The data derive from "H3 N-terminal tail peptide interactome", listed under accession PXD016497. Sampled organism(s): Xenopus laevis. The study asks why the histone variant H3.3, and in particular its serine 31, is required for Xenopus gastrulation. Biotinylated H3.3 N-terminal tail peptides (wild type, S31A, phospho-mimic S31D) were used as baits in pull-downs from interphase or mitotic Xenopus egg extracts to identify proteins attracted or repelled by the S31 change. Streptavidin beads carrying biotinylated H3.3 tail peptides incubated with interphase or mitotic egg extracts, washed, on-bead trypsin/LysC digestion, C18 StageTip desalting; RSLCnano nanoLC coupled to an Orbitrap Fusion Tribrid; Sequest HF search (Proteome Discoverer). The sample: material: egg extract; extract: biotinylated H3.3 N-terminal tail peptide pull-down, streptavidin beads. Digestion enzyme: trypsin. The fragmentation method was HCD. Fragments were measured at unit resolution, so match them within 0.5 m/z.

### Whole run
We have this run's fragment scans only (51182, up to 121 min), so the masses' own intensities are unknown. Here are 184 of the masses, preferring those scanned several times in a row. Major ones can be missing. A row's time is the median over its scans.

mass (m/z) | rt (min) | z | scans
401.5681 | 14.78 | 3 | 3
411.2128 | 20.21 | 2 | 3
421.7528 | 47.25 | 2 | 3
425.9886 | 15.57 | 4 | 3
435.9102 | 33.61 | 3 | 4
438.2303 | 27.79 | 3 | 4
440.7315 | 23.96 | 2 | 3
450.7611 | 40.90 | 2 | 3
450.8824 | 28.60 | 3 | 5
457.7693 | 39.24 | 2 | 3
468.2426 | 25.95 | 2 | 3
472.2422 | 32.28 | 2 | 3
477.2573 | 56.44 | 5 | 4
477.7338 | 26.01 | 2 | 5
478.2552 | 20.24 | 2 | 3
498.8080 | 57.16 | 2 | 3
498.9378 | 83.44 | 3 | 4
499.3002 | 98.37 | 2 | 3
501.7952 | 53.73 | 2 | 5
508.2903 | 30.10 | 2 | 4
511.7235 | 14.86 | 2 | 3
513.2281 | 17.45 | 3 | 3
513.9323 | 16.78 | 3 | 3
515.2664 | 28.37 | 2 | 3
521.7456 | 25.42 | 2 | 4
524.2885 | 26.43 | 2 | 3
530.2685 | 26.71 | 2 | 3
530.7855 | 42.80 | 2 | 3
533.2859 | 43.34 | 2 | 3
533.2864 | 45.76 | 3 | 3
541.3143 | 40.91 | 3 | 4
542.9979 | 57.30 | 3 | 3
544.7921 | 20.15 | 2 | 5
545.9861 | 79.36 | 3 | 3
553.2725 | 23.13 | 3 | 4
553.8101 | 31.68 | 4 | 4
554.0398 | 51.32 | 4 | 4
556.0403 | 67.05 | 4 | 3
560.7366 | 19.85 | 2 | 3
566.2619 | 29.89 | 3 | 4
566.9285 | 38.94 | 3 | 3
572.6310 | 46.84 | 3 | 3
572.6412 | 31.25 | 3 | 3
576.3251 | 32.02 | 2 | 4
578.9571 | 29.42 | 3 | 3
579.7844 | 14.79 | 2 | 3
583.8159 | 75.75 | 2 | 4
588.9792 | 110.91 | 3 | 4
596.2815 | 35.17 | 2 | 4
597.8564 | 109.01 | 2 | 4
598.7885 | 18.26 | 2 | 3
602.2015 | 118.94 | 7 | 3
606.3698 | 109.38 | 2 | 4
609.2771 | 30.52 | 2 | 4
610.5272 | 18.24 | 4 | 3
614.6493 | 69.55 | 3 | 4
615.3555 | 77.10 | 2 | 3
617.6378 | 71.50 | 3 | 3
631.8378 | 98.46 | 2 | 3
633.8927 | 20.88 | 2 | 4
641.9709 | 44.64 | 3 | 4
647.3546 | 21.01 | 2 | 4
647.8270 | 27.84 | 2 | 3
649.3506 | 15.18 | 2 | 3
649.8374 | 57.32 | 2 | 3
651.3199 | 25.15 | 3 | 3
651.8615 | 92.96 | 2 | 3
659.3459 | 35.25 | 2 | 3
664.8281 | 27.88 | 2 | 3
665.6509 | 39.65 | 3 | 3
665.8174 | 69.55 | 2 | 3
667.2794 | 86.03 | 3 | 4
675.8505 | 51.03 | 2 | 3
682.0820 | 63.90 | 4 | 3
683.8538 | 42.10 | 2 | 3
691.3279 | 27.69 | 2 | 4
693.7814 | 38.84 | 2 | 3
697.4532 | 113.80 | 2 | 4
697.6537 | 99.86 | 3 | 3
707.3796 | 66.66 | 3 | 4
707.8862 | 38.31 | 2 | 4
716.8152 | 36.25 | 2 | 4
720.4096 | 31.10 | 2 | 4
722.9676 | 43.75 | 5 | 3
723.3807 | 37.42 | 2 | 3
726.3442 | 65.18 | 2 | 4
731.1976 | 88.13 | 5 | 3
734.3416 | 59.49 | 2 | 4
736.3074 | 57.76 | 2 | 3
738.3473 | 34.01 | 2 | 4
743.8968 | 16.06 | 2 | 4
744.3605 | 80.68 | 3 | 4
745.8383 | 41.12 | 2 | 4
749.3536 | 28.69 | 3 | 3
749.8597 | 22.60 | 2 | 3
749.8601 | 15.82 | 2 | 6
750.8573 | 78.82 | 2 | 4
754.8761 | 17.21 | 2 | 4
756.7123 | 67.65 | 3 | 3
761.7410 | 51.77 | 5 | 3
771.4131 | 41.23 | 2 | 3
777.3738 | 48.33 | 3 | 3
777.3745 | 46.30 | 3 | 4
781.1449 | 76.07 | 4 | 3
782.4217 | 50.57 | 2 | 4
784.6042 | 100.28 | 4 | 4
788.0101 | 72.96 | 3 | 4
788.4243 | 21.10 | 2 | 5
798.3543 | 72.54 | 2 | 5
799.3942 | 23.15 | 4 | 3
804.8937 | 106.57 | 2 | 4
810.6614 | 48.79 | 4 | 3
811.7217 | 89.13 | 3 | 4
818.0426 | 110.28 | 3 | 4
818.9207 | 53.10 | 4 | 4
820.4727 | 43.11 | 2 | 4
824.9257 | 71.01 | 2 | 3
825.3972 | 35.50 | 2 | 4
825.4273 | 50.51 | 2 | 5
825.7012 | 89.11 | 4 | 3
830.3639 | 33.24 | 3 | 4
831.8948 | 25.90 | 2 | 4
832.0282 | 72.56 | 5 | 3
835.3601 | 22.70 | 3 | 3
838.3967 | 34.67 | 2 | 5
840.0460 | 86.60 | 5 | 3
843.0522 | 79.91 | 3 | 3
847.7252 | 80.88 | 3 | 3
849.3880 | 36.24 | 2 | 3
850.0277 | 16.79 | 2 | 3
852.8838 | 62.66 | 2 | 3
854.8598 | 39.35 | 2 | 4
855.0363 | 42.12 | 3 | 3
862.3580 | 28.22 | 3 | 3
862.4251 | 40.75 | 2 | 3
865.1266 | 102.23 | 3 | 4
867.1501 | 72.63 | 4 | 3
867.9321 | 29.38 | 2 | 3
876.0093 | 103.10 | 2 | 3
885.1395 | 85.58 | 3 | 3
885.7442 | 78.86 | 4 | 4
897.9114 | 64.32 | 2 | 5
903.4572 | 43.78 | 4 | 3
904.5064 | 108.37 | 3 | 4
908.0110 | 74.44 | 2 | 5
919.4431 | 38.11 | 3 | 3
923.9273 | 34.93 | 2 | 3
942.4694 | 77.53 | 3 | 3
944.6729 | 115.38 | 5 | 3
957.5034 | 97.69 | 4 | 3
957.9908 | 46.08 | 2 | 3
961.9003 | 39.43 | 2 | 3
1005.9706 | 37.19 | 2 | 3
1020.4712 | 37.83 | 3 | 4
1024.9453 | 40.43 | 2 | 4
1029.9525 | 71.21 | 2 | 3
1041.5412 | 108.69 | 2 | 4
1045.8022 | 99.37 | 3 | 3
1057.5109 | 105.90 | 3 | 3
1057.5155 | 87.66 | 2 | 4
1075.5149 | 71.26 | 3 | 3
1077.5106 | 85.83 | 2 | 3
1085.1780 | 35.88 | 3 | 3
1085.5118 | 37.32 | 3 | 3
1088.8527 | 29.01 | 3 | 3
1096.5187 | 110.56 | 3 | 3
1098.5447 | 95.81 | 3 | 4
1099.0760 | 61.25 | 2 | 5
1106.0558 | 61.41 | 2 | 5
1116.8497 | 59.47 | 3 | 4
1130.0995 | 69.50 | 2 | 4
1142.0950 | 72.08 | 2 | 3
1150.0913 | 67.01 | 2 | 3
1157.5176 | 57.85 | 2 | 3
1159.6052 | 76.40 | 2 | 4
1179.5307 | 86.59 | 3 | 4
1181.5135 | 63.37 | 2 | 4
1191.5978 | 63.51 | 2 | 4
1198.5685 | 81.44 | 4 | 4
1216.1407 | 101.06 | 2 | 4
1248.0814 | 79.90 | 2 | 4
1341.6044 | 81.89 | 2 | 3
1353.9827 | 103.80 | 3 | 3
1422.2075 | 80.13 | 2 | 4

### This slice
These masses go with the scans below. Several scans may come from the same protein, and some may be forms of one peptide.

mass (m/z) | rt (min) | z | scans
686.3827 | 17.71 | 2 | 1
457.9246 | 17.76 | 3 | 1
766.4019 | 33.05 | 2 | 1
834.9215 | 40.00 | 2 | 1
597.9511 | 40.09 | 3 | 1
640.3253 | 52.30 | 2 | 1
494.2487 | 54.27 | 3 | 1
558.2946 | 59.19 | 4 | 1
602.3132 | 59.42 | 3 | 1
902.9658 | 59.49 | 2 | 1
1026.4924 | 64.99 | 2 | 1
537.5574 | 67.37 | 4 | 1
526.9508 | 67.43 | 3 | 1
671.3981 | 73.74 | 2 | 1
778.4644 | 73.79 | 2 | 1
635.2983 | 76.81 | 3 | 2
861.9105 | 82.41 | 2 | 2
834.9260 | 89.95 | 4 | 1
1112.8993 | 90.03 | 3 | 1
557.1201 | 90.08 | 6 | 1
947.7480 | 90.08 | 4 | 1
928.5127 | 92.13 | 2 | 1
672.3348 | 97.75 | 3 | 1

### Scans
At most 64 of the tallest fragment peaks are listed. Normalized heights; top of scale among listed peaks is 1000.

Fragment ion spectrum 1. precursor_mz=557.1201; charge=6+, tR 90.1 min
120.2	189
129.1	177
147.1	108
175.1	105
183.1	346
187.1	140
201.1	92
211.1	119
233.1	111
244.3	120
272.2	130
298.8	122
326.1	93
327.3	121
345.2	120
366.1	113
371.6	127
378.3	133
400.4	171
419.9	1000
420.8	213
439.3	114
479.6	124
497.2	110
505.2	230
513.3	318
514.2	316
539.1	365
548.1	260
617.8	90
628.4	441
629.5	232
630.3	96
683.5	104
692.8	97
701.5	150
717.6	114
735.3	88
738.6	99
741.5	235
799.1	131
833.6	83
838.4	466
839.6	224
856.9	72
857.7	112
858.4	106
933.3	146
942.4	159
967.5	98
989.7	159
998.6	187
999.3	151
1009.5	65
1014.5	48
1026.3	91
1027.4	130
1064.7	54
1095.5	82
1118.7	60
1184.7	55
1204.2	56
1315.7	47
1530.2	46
Peptide call: SDTEHNNNNIEEEVRTLFVSGLPIDIKPR at M+1 (confidence 75%) or SDTEHNN[Deamidated]NNIEEEVRTLFVSGLPIDIKPR (confidence 5%) or something unlisted (confidence 20%)
Peak labels (first sequence):
  120.2 immonium F
  175.1 y1
  272.2 y2
  419.9 y7 2+
  513.3 y4
  628.4 y5
  629.5 y5 isotope
  741.5 y6
  838.4 y7
  839.6 y7 isotope
  856.9 y15 2+
  942.4 b16 2+ or b25 3+
  998.6 b17 2+
  1009.5 b9-NH3
  1026.3 b9
  1095.5 y10
  1184.7 b21-H2O 2+
  1204.2 y21-H2O 2+

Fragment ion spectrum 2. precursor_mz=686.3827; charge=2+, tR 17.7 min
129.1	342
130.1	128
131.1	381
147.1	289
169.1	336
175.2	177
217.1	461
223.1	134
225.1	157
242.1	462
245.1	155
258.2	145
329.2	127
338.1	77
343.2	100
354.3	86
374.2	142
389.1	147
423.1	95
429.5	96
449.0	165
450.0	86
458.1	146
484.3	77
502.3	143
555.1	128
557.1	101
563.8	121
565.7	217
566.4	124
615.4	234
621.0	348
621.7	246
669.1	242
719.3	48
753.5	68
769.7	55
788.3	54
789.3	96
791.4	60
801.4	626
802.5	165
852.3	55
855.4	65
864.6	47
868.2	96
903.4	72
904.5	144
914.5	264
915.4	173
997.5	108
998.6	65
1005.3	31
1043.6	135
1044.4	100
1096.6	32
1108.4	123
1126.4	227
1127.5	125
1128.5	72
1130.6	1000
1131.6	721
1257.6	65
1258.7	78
Peptide call: LQSEIDALKAQR (confidence 99%)
Peak labels:
  175.2 y1
  225.1 b2-NH3
  242.1 b2
  329.2 b3
  374.2 y3
  458.1 b4
  484.3 y4-H2O
  502.3 y4
  615.4 y5
  621.0 y11-H2O 2+
  801.4 y7
  802.5 y7 isotope
  852.3 b8-H2O
  914.5 y8
  915.4 y8 isotope
  998.6 b9
  1043.6 y9
  1044.4 y9 isotope
  1130.6 y10
  1131.6 y10 isotope
  1258.7 y11

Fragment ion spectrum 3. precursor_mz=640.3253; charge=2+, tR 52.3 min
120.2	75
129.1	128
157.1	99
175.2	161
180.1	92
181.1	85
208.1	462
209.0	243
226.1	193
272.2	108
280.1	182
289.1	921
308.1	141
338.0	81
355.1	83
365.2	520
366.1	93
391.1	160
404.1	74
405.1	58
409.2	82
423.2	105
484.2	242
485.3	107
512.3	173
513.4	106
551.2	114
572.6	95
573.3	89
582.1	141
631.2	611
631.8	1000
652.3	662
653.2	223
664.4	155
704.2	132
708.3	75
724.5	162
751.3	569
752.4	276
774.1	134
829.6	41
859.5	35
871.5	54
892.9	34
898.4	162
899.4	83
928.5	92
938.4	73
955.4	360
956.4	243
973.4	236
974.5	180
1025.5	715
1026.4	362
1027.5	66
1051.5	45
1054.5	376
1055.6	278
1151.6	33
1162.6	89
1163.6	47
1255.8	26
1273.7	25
Peptide call: QPVGFVTFDNR (confidence 99%)
Peak labels:
  120.2 immonium F
  157.1 y1-H2O
  175.2 y1
  208.1 b2-H2O
  226.1 b2
  272.2 y2-NH3
  289.1 y2
  308.1 b3-NH3
  365.2 b4-NH3
  366.1 b4-NH3 isotope
  404.1 y3
  512.3 b5-NH3
  551.2 y4
  631.2 prec-H2O 2+
  652.3 y5
  653.2 y5 isotope
  751.3 y6
  752.4 y6 isotope
  859.5 b8-NH3
  898.4 y7
  899.4 y7 isotope
  938.4 y8-NH3
  955.4 y8
  956.4 y8 isotope
  973.4 b9-H2O
  974.5 b9-H2O isotope
  1054.5 y9
  1055.6 y9 isotope
  1151.6 y10

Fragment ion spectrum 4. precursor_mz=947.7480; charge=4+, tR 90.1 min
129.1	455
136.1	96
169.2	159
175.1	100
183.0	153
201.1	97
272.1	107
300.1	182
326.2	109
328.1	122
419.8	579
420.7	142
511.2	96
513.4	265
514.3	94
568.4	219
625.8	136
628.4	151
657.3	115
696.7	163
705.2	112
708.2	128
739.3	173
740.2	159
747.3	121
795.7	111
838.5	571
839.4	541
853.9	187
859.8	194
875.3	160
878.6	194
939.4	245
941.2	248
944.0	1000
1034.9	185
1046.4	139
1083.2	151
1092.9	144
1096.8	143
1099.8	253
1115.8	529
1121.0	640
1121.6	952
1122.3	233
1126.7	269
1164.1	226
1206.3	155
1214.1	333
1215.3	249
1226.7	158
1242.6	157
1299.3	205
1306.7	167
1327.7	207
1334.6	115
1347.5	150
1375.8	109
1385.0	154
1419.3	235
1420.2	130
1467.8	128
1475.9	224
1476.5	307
Peptide call: [Acetyl]-SGLKPETEHNNNNIEEEVRTLFVSGLPIDIKPR (confidence 99%)
Peak labels:
  175.1 y1
  272.1 y2 or a3
  300.1 b3
  419.8 y7 2+
  511.2 b9 2+
  513.4 y4
  514.3 y4 isotope
  568.4 b10 2+
  628.4 y5
  739.3 b13 2+ or b19-H2O 3+
  838.5 y7
  1092.9 b29 3+
  1099.8 y19 2+
  1121.0 y29 3+
  1347.5 b23 2+
  1419.3 b25 2+
  1475.9 b26 2+

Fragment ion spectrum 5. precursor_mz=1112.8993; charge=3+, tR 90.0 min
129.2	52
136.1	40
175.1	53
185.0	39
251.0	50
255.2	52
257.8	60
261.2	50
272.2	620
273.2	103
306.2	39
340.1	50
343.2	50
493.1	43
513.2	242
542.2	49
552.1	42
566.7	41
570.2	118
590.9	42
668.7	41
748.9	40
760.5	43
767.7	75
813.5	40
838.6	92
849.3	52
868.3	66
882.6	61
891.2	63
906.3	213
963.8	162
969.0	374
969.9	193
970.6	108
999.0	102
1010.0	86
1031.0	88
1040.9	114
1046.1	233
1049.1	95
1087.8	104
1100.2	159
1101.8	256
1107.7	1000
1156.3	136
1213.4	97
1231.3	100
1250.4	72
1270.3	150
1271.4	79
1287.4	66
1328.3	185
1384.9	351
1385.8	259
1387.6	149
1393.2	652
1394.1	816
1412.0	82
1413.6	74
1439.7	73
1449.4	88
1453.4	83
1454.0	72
Peptide call: SDTEHNNNNIEEEVRTLFVSGLPIDIKPR (confidence 90%)
Peak labels:
  185.0 b2-H2O
  255.2 y2-NH3
  272.2 y2
  513.2 y4
  542.2 a5
  552.1 b5-H2O
  570.2 b5
  813.5 b14 2+
  838.6 y7
  882.6 b15-H2O 2+
  906.3 y16 2+
  969.0 y25 3+
  1156.3 y20 2+
  1213.4 y21 2+
  1270.3 y22 2+

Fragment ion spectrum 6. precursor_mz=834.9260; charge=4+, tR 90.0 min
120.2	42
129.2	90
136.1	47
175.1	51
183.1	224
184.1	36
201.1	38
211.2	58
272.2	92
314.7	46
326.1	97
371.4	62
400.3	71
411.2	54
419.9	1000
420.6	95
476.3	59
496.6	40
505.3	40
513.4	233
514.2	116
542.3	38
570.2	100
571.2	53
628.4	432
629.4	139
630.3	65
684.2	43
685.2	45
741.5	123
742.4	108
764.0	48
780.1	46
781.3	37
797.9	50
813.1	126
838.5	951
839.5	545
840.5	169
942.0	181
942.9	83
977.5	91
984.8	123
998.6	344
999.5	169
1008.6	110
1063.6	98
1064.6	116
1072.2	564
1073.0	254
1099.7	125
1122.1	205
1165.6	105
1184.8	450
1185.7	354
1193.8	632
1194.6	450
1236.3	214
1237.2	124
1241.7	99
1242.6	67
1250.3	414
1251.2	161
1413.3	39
The same neutral mass as scan 5, at another charge and at about the same time. Shared peaks include scan 5's b5, b14 2+, y2, y4 and y7.
Peptide call: SDTEHNNNNIEEEVRTLFVSGLPIDIKPR (confidence 99%)
Peak labels:
  120.2 immonium F
  272.2 y2
  314.7 y5 2+
  371.4 y6 2+
  400.3 y3
  419.9 y7 2+
  476.3 y8 2+
  513.4 y4
  542.3 a5
  570.2 b5
  628.4 y5
  629.4 y5 isotope
  684.2 b6
  741.5 y6
  764.0 b13 2+
  813.1 b14 2+
  838.5 y7
  839.5 y7 isotope
  942.0 b16 2+
  998.6 b17 2+
  1008.6 y9
  1072.2 b18 2+
  1099.7 y19 2+
  1184.8 b21-H2O 2+
  1193.8 b21 2+
  1250.3 b22 2+

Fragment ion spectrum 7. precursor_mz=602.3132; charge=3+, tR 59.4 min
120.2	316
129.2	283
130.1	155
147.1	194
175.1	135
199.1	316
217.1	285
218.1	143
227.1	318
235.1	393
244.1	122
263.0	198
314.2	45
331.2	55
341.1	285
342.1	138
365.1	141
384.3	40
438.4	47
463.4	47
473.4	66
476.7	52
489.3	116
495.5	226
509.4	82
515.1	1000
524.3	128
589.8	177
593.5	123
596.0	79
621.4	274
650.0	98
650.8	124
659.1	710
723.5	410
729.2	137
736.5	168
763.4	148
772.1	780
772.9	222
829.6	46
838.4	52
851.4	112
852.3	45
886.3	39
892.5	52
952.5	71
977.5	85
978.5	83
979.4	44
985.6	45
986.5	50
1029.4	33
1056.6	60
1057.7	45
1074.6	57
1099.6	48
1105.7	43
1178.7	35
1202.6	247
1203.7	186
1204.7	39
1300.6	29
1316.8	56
Peptide call: FDPENPQTLRLEFAK (confidence 99%)
Peak labels:
  120.2 immonium F
  147.1 y1
  218.1 y2
  235.1 a2
  263.0 b2
  365.1 y3
  489.3 y8 2+
  515.1 y13 3+
  650.0 y11-H2O 2+
  659.1 y11 2+
  723.5 y12 2+
  763.4 y6
  772.1 y13 2+
  829.6 y14 2+
  977.5 y8
  1105.7 y9
  1202.6 y10
  1203.7 y10 isotope

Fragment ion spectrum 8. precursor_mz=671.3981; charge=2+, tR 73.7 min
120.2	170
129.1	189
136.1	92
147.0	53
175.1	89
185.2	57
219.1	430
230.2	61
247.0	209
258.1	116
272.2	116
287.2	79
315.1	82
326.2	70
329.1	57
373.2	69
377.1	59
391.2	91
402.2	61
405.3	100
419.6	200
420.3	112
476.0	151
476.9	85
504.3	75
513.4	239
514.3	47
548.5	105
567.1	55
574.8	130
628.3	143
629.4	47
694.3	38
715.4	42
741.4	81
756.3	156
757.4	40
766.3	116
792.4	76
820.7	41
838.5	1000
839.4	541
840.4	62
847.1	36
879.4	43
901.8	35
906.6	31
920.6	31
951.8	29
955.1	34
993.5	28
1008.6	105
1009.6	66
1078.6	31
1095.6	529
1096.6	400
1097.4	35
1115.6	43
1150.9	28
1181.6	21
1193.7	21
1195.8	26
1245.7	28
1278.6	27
Compared with scan 6, the neutral mass is about 1994.89 Da lighter. Recurring here: that scan's y2, y4, y5, y6, y7, y7 2+ and y9.
Peptide call: FVSGLPIDIKPR (confidence 75%) or FVSGLPLDIKPR (confidence 25%)
Peak labels (first sequence):
  175.1 y1
  219.1 a2
  247.0 b2
  272.2 y2
  373.2 b4-H2O
  391.2 b4
  419.6 y7 2+
  504.3 b5
  513.4 y4
  514.3 y4 isotope
  548.5 y10 2+
  628.3 y5
  629.4 y5 isotope
  741.4 y6
  838.5 y7
  839.4 y7 isotope
  1008.6 y9
  1009.6 y9 isotope
  1078.6 y10-NH3
  1095.6 y10
  1096.6 y10 isotope

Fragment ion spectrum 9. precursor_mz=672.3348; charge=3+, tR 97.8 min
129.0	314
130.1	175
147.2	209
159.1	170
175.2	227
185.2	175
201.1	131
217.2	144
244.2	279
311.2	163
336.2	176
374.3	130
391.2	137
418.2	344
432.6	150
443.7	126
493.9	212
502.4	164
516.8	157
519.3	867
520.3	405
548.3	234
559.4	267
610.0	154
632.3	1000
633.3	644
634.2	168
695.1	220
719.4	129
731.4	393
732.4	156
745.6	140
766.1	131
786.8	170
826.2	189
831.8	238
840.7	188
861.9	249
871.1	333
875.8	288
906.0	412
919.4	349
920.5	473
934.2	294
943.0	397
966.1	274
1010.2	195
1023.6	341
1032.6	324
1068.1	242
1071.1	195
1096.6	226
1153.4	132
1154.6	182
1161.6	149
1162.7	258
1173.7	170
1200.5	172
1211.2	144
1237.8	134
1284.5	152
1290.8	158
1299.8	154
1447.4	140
Peptide call: MGFNEFKELGMVITGWR (confidence 99%)
Peak labels:
  159.1 immonium W
  175.2 y1
  336.2 b3
  418.2 y3
  516.8 y9 2+
  519.3 y4
  520.3 y4 isotope
  632.3 y5
  731.4 y6
  732.4 y6 isotope
  840.7 y14 2+
  919.4 y8
  1032.6 y9
  1096.6 b9
  1153.4 b10
  1161.6 y10
  1284.5 b11

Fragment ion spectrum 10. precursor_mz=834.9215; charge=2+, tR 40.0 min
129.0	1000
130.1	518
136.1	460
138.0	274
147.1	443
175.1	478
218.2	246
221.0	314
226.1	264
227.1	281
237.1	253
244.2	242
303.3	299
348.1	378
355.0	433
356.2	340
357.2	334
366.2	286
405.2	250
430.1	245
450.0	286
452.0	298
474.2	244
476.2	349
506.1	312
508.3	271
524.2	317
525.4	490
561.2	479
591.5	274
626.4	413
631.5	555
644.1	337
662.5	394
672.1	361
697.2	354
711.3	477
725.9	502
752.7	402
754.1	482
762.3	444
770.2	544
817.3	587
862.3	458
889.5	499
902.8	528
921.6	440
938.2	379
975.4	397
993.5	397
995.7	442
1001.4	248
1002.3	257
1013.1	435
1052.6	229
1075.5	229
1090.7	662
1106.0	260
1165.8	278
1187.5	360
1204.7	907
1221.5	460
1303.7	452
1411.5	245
Peptide call: MSFVNDLTVTSNGRK (confidence 99%)
Peak labels:
  129.0 y1-H2O
  147.1 y1
  303.3 y2
  348.1 b3-H2O
  366.2 b3
  474.2 y4
  561.2 y5
  662.5 y6
  725.9 y13 2+
  862.3 y8
  975.4 y9
  1090.7 y10
  1204.7 y11
  1303.7 y12

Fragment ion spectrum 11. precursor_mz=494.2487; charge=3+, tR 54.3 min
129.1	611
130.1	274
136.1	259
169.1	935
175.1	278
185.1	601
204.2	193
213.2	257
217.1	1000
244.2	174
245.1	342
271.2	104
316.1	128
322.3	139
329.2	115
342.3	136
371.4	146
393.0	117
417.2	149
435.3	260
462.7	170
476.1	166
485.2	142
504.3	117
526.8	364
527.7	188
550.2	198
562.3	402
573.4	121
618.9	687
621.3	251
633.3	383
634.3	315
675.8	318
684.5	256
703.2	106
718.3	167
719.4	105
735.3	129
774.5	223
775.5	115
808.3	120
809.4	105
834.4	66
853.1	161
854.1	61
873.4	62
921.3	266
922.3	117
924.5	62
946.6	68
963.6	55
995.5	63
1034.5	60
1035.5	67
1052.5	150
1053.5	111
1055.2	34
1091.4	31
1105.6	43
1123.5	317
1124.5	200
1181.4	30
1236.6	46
Peptide call: LMIAMLDRDMSGK (confidence 99%)
Peak labels:
  129.1 y1-H2O
  204.2 y2
  217.1 a2
  245.1 b2
  526.8 y9 2+
  562.3 y10 2+
  618.9 y11 2+
  684.5 y12 2+
  808.3 y7
  921.3 y8
  922.3 y8 isotope
  1034.5 y9-H2O
  1035.5 y9-NH3
  1052.5 y9
  1053.5 y9 isotope
  1105.6 y10-H2O
  1123.5 y10
  1124.5 y10 isotope
  1236.6 y11

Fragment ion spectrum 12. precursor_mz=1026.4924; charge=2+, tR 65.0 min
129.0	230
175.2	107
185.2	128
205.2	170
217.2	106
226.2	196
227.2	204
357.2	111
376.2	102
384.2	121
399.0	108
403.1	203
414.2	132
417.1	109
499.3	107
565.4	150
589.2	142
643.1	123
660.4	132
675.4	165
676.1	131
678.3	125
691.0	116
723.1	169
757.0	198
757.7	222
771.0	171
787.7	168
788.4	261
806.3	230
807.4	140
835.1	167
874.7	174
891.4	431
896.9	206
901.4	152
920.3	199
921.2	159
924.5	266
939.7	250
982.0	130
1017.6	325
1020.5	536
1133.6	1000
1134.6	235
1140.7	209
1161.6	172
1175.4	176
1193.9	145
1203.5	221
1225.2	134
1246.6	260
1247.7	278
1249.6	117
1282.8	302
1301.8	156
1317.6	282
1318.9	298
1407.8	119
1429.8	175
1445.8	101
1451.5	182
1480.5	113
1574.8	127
Peptide call: GFGTDEQAIIECLGNRSNK (confidence 99%)
Peak labels:
  129.0 y1-H2O
  205.2 b2
  589.2 b6-H2O
  675.4 y6
  788.4 y7
  806.3 b8
  807.4 b8 isotope
  891.4 y8
  901.4 b9-H2O
  924.5 y17 2+
  1017.6 prec-H2O 2+
  1020.5 y9
  1133.6 y10
  1134.6 y10 isotope
  1161.6 b11
  1246.6 y11
  1317.6 y12
  1445.8 y13
  1574.8 y14

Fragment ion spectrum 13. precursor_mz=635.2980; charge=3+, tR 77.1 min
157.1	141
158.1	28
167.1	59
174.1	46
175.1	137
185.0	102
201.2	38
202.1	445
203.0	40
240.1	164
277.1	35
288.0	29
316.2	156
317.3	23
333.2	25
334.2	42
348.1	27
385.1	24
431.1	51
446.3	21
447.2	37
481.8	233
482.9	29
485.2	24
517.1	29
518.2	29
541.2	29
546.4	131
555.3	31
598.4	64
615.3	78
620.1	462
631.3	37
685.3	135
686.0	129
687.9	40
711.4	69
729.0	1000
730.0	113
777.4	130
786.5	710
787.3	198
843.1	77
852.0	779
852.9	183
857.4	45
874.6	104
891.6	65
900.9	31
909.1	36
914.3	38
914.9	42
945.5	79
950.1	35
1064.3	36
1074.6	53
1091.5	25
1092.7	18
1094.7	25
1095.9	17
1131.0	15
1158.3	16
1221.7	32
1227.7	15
Peptide call: SNMDSMFEAYIGNLRR (confidence 99%)
Peak labels:
  157.1 y1-H2O
  174.1 a2
  175.1 y1
  185.0 b2-NH3
  202.1 b2
  316.2 b3-NH3 or y8-NH3 3+
  333.2 b3
  431.1 b4-NH3
  446.3 y7 2+
  481.8 y8 2+
  517.1 b5-H2O
  546.4 y9 2+
  598.4 y5-NH3
  615.3 y5
  620.1 y10 2+
  685.3 y11 2+
  711.4 y6-NH3
  729.0 y12 2+
  777.4 y13-H2O 2+
  786.5 y13 2+
  852.0 y14 2+
  874.6 y7-NH3
  891.6 y7
  909.1 y15 2+
  1074.6 y9-NH3
  1091.5 y9
  1092.7 y9 isotope
  1221.7 y10-NH3

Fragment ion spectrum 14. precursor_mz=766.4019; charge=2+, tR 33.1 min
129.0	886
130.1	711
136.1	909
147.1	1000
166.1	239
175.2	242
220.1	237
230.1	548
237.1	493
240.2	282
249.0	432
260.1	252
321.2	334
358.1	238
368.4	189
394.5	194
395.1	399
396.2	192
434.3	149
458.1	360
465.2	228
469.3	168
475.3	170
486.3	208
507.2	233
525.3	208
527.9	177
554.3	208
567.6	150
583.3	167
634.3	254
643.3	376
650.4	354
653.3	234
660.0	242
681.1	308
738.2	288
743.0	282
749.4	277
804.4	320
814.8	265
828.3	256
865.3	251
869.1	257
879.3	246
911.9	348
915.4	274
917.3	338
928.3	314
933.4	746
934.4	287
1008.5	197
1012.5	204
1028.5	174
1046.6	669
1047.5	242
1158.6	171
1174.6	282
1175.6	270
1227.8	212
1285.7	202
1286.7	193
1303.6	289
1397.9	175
Peptide call: TQQQIETEVTNIK (confidence 99%)
Peak labels:
  129.0 y1-H2O
  147.1 y1
  230.1 b2
  260.1 y2
  358.1 b3
  469.3 b4-NH3
  475.3 y4
  486.3 b4
  804.4 y7
  933.4 y8
  934.4 y8 isotope
  1028.5 y9-H2O
  1046.6 y9
  1047.5 y9 isotope
  1158.6 b10
  1174.6 y10

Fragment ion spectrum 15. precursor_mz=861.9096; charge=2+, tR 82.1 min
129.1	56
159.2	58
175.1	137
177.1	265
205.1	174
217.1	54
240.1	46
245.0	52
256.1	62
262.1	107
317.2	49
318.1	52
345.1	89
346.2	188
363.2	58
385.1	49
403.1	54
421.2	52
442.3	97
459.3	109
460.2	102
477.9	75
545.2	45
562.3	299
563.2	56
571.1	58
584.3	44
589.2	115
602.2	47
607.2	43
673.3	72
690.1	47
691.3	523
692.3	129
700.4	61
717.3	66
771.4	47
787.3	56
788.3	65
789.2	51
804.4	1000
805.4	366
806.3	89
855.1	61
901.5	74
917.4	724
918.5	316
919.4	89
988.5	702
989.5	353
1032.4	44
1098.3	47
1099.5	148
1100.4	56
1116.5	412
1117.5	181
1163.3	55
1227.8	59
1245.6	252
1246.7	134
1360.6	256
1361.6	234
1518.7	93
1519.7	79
Compared with scan 12, the neutral mass is about 329.17 Da lighter. Recurring here: scan 12's b2. Shifted by that mass: scan 12's y6 to 346.2 (y3 here), y7 to 459.3 (y4 here), y8 to 562.3 (y5 here), y9 to 691.3 (y6 here), y10 to 804.4 (y7 here).
Peptide call: GFGTDEQAIIECLGNR (confidence 99%)
Peak labels:
  175.1 y1
  177.1 a2
  205.1 b2
  262.1 b3
  345.1 b4-H2O
  346.2 y3
  363.2 b4
  442.3 y4-NH3
  459.3 y4
  545.2 y5-NH3
  562.3 y5
  563.2 y5 isotope
  589.2 b6-H2O
  607.2 b6
  673.3 y6-H2O
  691.3 y6
  692.3 y6 isotope
  717.3 b7-H2O
  787.3 y7-NH3
  788.3 b8-H2O
  804.4 y7
  805.4 y7 isotope
  901.5 b9-H2O
  917.4 y8
  918.5 y8 isotope
  988.5 y9
  989.5 y9 isotope
  1032.4 b10
  1099.5 y10-NH3
  1100.4 y10-NH3 isotope
  1116.5 y10
  1117.5 y10 isotope
  1245.6 y11
  1246.7 y11 isotope
  1360.6 y12
  1361.6 y12 isotope
  1518.7 y14
  1519.7 y14 isotope

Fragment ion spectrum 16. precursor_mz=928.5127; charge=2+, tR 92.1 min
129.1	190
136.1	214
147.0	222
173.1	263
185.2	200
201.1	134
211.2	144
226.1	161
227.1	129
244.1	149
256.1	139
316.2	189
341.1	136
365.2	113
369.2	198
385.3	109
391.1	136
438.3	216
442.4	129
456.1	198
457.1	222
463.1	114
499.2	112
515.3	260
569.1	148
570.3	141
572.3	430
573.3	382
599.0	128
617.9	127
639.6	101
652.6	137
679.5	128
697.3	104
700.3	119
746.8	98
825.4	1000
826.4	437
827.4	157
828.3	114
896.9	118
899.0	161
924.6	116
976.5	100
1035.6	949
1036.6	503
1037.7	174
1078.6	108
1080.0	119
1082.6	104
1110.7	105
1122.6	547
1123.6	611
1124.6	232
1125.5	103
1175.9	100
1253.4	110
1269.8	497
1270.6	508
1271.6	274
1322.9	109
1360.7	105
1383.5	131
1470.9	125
Peptide call: SLDASLFSPLPGVGPTAVK (confidence 99%)
Peak labels:
  129.1 y1-H2O
  147.0 y1
  173.1 a2
  201.1 b2
  316.2 b3
  369.2 b4-H2O
  515.3 y5
  572.3 y6
  825.4 y9
  826.4 y9 isotope
  1035.6 y11
  1036.6 y11 isotope
  1122.6 y12
  1269.8 y13

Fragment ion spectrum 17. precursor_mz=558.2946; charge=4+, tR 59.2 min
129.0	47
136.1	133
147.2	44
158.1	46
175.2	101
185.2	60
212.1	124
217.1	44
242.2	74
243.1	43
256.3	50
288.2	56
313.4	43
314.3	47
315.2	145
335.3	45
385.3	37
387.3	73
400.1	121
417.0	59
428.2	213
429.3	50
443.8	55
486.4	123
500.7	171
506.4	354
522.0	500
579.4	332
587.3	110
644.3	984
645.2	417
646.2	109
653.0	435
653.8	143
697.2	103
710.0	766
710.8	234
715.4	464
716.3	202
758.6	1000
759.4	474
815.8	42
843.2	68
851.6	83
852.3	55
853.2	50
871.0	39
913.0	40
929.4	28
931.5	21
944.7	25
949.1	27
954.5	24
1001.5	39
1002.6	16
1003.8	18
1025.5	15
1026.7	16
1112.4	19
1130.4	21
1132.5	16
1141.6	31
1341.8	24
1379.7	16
Peptide call: RGTITDAPNFDALRDAEVLR (confidence 99%)
Peak labels:
  129.0 a1
  175.2 y1
  288.2 y2
  315.2 b3
  387.3 y3
  428.2 b4
  429.3 b4 isotope
  486.4 y8 2+
  522.0 y9 2+
  579.4 y10 2+
  587.3 y5
  644.3 b6
  645.2 b6 isotope
  653.0 y11 2+
  697.2 b7-H2O
  710.0 y12 2+
  715.4 b7
  716.3 b7 isotope
  758.6 y13 2+
  851.6 y15 2+
  954.5 y8-NH3

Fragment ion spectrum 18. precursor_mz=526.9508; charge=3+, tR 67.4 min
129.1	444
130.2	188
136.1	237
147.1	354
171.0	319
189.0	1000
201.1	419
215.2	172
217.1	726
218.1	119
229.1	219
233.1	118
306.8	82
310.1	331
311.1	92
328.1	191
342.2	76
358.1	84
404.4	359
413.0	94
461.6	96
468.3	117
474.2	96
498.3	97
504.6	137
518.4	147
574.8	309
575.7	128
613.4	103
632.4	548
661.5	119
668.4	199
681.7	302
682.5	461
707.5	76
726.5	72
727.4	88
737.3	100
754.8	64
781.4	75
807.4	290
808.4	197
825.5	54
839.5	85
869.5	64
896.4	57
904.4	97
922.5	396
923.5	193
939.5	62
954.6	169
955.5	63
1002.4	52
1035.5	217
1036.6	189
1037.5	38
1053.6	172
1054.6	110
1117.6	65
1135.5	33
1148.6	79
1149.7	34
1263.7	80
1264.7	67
Peptide call: SEVDLLDIRVEYK (confidence 99%)
Peak labels:
  129.1 y1-H2O
  136.1 immonium Y
  147.1 y1
  189.0 a2
  217.1 b2
  310.1 y2
  404.4 y6 2+
  461.6 y7 2+
  498.3 y12 3+
  518.4 y8 2+
  574.8 y9 2+
  632.4 y10 2+
  681.7 y11 2+
  807.4 y6
  922.5 y7
  923.5 y7 isotope
  1035.5 y8
  1148.6 y9
  1149.7 y9 isotope
  1263.7 y10
  1264.7 y10 isotope

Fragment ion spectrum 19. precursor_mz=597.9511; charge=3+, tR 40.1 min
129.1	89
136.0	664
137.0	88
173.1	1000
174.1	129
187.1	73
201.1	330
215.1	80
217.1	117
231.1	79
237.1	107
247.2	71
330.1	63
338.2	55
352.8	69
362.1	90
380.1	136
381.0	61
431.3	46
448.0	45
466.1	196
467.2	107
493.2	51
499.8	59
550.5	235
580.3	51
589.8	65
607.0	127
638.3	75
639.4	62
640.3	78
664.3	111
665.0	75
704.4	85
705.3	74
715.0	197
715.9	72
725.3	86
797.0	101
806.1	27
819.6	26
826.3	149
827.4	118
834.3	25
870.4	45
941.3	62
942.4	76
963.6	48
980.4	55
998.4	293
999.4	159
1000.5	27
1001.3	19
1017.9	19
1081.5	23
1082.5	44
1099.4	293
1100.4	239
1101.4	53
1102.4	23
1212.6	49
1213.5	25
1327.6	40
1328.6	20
Peptide call: SLYTDITGDTSGDYRK (confidence 99%)
Peak labels:
  129.1 y1-H2O
  136.0 immonium Y
  173.1 a2
  201.1 b2
  466.1 y3
  499.8 y9 2+
  550.5 y10 2+
  580.3 b5
  607.0 y11 2+
  638.3 y5
  715.0 y13 2+
  725.3 y6
  826.3 y7
  941.3 y8
  980.4 y9-H2O
  998.4 y9
  999.4 y9 isotope
  1081.5 y10-H2O
  1099.4 y10
  1100.4 y10 isotope
  1212.6 y11
  1213.5 y11 isotope
  1327.6 y12
  1328.6 y12 isotope

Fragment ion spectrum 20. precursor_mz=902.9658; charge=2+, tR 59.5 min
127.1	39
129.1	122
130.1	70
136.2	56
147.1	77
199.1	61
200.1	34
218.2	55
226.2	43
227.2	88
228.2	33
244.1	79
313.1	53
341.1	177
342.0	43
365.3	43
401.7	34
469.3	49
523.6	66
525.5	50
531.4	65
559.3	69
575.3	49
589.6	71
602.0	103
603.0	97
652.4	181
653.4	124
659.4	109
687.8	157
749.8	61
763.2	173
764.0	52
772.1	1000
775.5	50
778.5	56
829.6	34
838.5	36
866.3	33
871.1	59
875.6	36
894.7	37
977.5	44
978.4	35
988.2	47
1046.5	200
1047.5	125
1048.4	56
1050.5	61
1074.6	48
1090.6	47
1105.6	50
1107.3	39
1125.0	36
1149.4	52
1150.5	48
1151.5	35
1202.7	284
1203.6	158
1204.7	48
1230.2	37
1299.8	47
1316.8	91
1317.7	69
The same neutral mass as scan 7, at another charge and at about the same time. Shared peaks include scan 7's y1, y2, y3, y8, y9, y10, y13 2+ and y14 2+.
Peptide call: FDPENPQTLRLEFAK (confidence 99%)
Peak labels:
  129.1 y1-H2O
  147.1 y1
  218.2 y2
  365.3 y3
  575.3 a5
  602.0 y10 2+
  763.2 y6 or y13-H2O 2+
  772.1 y13 2+
  829.6 y14 2+
  977.5 y8
  978.4 y8 isotope
  1105.6 y9
  1202.7 y10
  1203.6 y10 isotope
  1299.8 y11-NH3
  1316.8 y11
  1317.7 y11 isotope

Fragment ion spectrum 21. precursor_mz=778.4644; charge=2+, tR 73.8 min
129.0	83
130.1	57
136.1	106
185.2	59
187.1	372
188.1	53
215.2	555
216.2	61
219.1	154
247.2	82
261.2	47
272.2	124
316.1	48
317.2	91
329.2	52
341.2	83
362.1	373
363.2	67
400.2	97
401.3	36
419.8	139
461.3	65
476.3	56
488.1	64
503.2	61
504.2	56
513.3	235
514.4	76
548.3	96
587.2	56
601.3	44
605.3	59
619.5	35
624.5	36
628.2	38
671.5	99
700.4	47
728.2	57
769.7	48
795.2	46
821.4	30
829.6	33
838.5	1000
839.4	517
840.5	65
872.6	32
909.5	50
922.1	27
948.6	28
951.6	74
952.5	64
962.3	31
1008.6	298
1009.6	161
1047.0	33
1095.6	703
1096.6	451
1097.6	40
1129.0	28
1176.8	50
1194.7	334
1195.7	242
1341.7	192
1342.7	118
Against scan 6, the neutral mass is about 1780.76 Da lighter. The peaks in common include scan 6's y2, y3, y4, y5, y7, y7 2+, y8 2+ and y9.
Peptide call: TLFVSGLPIDIKPR (confidence 90%) or TLFVSGLPLDIKPR (confidence 5%)
Peak labels (first sequence):
  187.1 a2
  215.2 b2
  272.2 y2
  362.1 b3
  363.2 b3 isotope
  400.2 y3
  401.3 y3 isotope
  419.8 y7 2+
  461.3 b4
  476.3 y8 2+
  513.3 y4
  514.4 y4 isotope
  548.3 b5
  587.2 b6-H2O
  605.3 b6
  628.2 y5
  671.5 y12 2+
  700.4 b7-H2O
  821.4 y7-NH3
  838.5 y7
  839.4 y7 isotope
  951.6 y8
  1008.6 y9
  1009.6 y9 isotope
  1095.6 y10
  1096.6 y10 isotope
  1176.8 y11-H2O
  1194.7 y11
  1195.7 y11 isotope
  1341.7 y12
  1342.7 y12 isotope

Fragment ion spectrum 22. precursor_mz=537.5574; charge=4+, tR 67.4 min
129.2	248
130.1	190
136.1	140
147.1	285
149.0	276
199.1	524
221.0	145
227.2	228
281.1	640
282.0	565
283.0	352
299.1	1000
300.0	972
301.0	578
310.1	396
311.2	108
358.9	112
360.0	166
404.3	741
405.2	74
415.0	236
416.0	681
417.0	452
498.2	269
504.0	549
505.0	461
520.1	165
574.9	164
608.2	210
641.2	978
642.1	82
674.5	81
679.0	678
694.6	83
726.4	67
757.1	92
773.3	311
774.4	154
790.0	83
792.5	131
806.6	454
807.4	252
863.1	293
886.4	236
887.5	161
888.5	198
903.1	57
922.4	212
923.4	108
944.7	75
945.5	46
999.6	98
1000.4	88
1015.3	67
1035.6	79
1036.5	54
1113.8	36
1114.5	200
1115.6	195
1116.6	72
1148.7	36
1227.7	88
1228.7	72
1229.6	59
Against scan 18, the neutral mass is about 568.37 Da heavier. Recurring here: scan 18's y1, y2, y6 2+, y7, y8, y9, y9 2+ and y12 3+.
Peptide call: ILVSRSEVDLLDIRVEYK (confidence 99%)
Peak labels:
  129.2 y1-H2O
  136.1 immonium Y
  147.1 y1
  199.1 a2
  227.2 b2
  310.1 y2
  404.3 y6 2+
  498.2 y12 3+
  574.9 y9 2+
  608.2 y15 3+
  641.2 y16 3+
  679.0 y17 3+
  790.0 y13 2+
  922.4 y7
  923.4 y7 isotope
  999.6 b9
  1035.6 y8
  1036.5 y8 isotope
  1148.7 y9

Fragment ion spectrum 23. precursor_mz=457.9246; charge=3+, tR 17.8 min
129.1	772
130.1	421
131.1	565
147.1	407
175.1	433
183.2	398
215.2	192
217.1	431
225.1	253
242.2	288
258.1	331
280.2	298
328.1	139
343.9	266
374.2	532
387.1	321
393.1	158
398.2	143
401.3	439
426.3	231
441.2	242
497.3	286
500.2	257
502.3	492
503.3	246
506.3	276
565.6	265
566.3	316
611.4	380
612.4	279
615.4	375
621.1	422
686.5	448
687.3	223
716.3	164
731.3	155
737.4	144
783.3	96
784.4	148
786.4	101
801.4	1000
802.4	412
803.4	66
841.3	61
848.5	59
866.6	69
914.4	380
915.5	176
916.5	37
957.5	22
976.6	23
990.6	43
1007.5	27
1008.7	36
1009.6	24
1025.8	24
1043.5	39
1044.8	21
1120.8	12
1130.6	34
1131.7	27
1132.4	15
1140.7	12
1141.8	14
Same neutral mass as scan 2, at another charge and at about the same time. The peaks in common include that scan's y1, y3, y4, y5, y7, y8, y9 and y10.
Peptide call: LQSEIDALKAQR (confidence 99%)
Peak labels:
  175.1 y1
  225.1 b2-NH3
  242.2 b2
  343.9 y6 2+ or b6 2+
  374.2 y3
  401.3 y7 2+
  441.2 b4-NH3
  500.2 b9 2+
  502.3 y4
  566.3 y10 2+
  615.4 y5
  686.5 y6
  687.3 y6 isotope
  801.4 y7
  802.4 y7 isotope
  914.4 y8
  915.5 y8 isotope
  1043.5 y9
  1130.6 y10
  1131.7 y10 isotope

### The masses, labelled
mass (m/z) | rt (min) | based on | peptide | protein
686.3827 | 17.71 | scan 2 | LQSEIDALKAQR | Keratin, type II cytoskeletal 8 (P08776) (or a close relative)
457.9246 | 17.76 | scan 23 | LQSEIDALKAQR | Keratin, type II cytoskeletal 8 (P08776) (or a close relative)
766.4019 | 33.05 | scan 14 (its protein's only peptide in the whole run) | TQQQIETEVTNIK | cops7b.L (rests on one peptide)
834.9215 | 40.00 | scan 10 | MSFVNDLTVTSNGRK | apmap.L
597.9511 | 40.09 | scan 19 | SLYTDITGDTSGDYRK | anxa11.S
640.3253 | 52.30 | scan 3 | QPVGFVTFDNR | rbpms2
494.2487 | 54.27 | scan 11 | LMIAMLDRDMSGK | sri.L
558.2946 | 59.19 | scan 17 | RGTITDAPNFDALRDAEVLR | anxa11.S
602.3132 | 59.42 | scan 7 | FDPENPQTLRLEFAK | rbpms2
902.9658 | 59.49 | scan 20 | FDPENPQTLRLEFAK | rbpms2
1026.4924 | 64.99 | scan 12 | GFGTDEQAIIECLGNRSNK | anxa11.S
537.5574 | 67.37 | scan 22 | ILVSRSEVDLLDIRVEYK | anxa11.S
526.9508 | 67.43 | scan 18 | SEVDLLDIRVEYK | anxa11.S
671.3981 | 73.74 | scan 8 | FVSGLPIDIKPR (I or L uncertain) | rbpms2
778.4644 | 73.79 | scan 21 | TLFVSGLPIDIKPR | rbpms2
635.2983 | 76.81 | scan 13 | SNMDSMFEAYIGNLRR | a variant or close relative of Keratin, type II cytoskeletal 8 (P08776)
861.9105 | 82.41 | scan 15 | GFGTDEQAIIECLGNR | anxa11.S
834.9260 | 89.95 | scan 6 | SDTEHNNNNIEEEVRTLFVSGLPIDIKPR | rbpms2
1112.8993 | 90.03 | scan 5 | SDTEHNNNNIEEEVRTLFVSGLPIDIKPR | rbpms2
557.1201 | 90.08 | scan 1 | SDTEHNNNNIEEEVRTLFVSGLPIDIKPR at M+1 (uncertain) | rbpms2, if the peptide is right
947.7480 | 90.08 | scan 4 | [Acetyl]-SGLKPETEHNNNNIEEEVRTLFVSGLPIDIKPR | a variant or close relative of rbpms2
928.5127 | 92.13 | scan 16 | SLDASLFSPLPGVGPTAVK | Tetratricopeptide repeat protein 9C (A0A974D3U7)
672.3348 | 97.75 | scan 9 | MGFNEFKELGMVITGWR | sri.L

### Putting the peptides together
- Scans 2, 13 and 23: 2 peptides of Keratin, type II cytoskeletal 8 (P08776) or of its close relatives.
- Scans 3, 4, 5, 6, 7, 8, 20 and 21: 6 peptides of RNA-binding protein with multiple splicing 2 (rbpms2, Q9YGP5) or of its close relatives. Scan 1 may belong here too.
- Scans 9 and 11: 2 peptides of LOC100037199 protein (sri.L, A2VDA2). These scans cover residues 75-104 of its 196 residues.
- Scans 12, 15, 17, 18, 19 and 22: 6 peptides of Annexin (anxa11.S, Q641H0). These scans cover residues 188-207, 212-230, 454-471 and 477-492 of its 502 residues.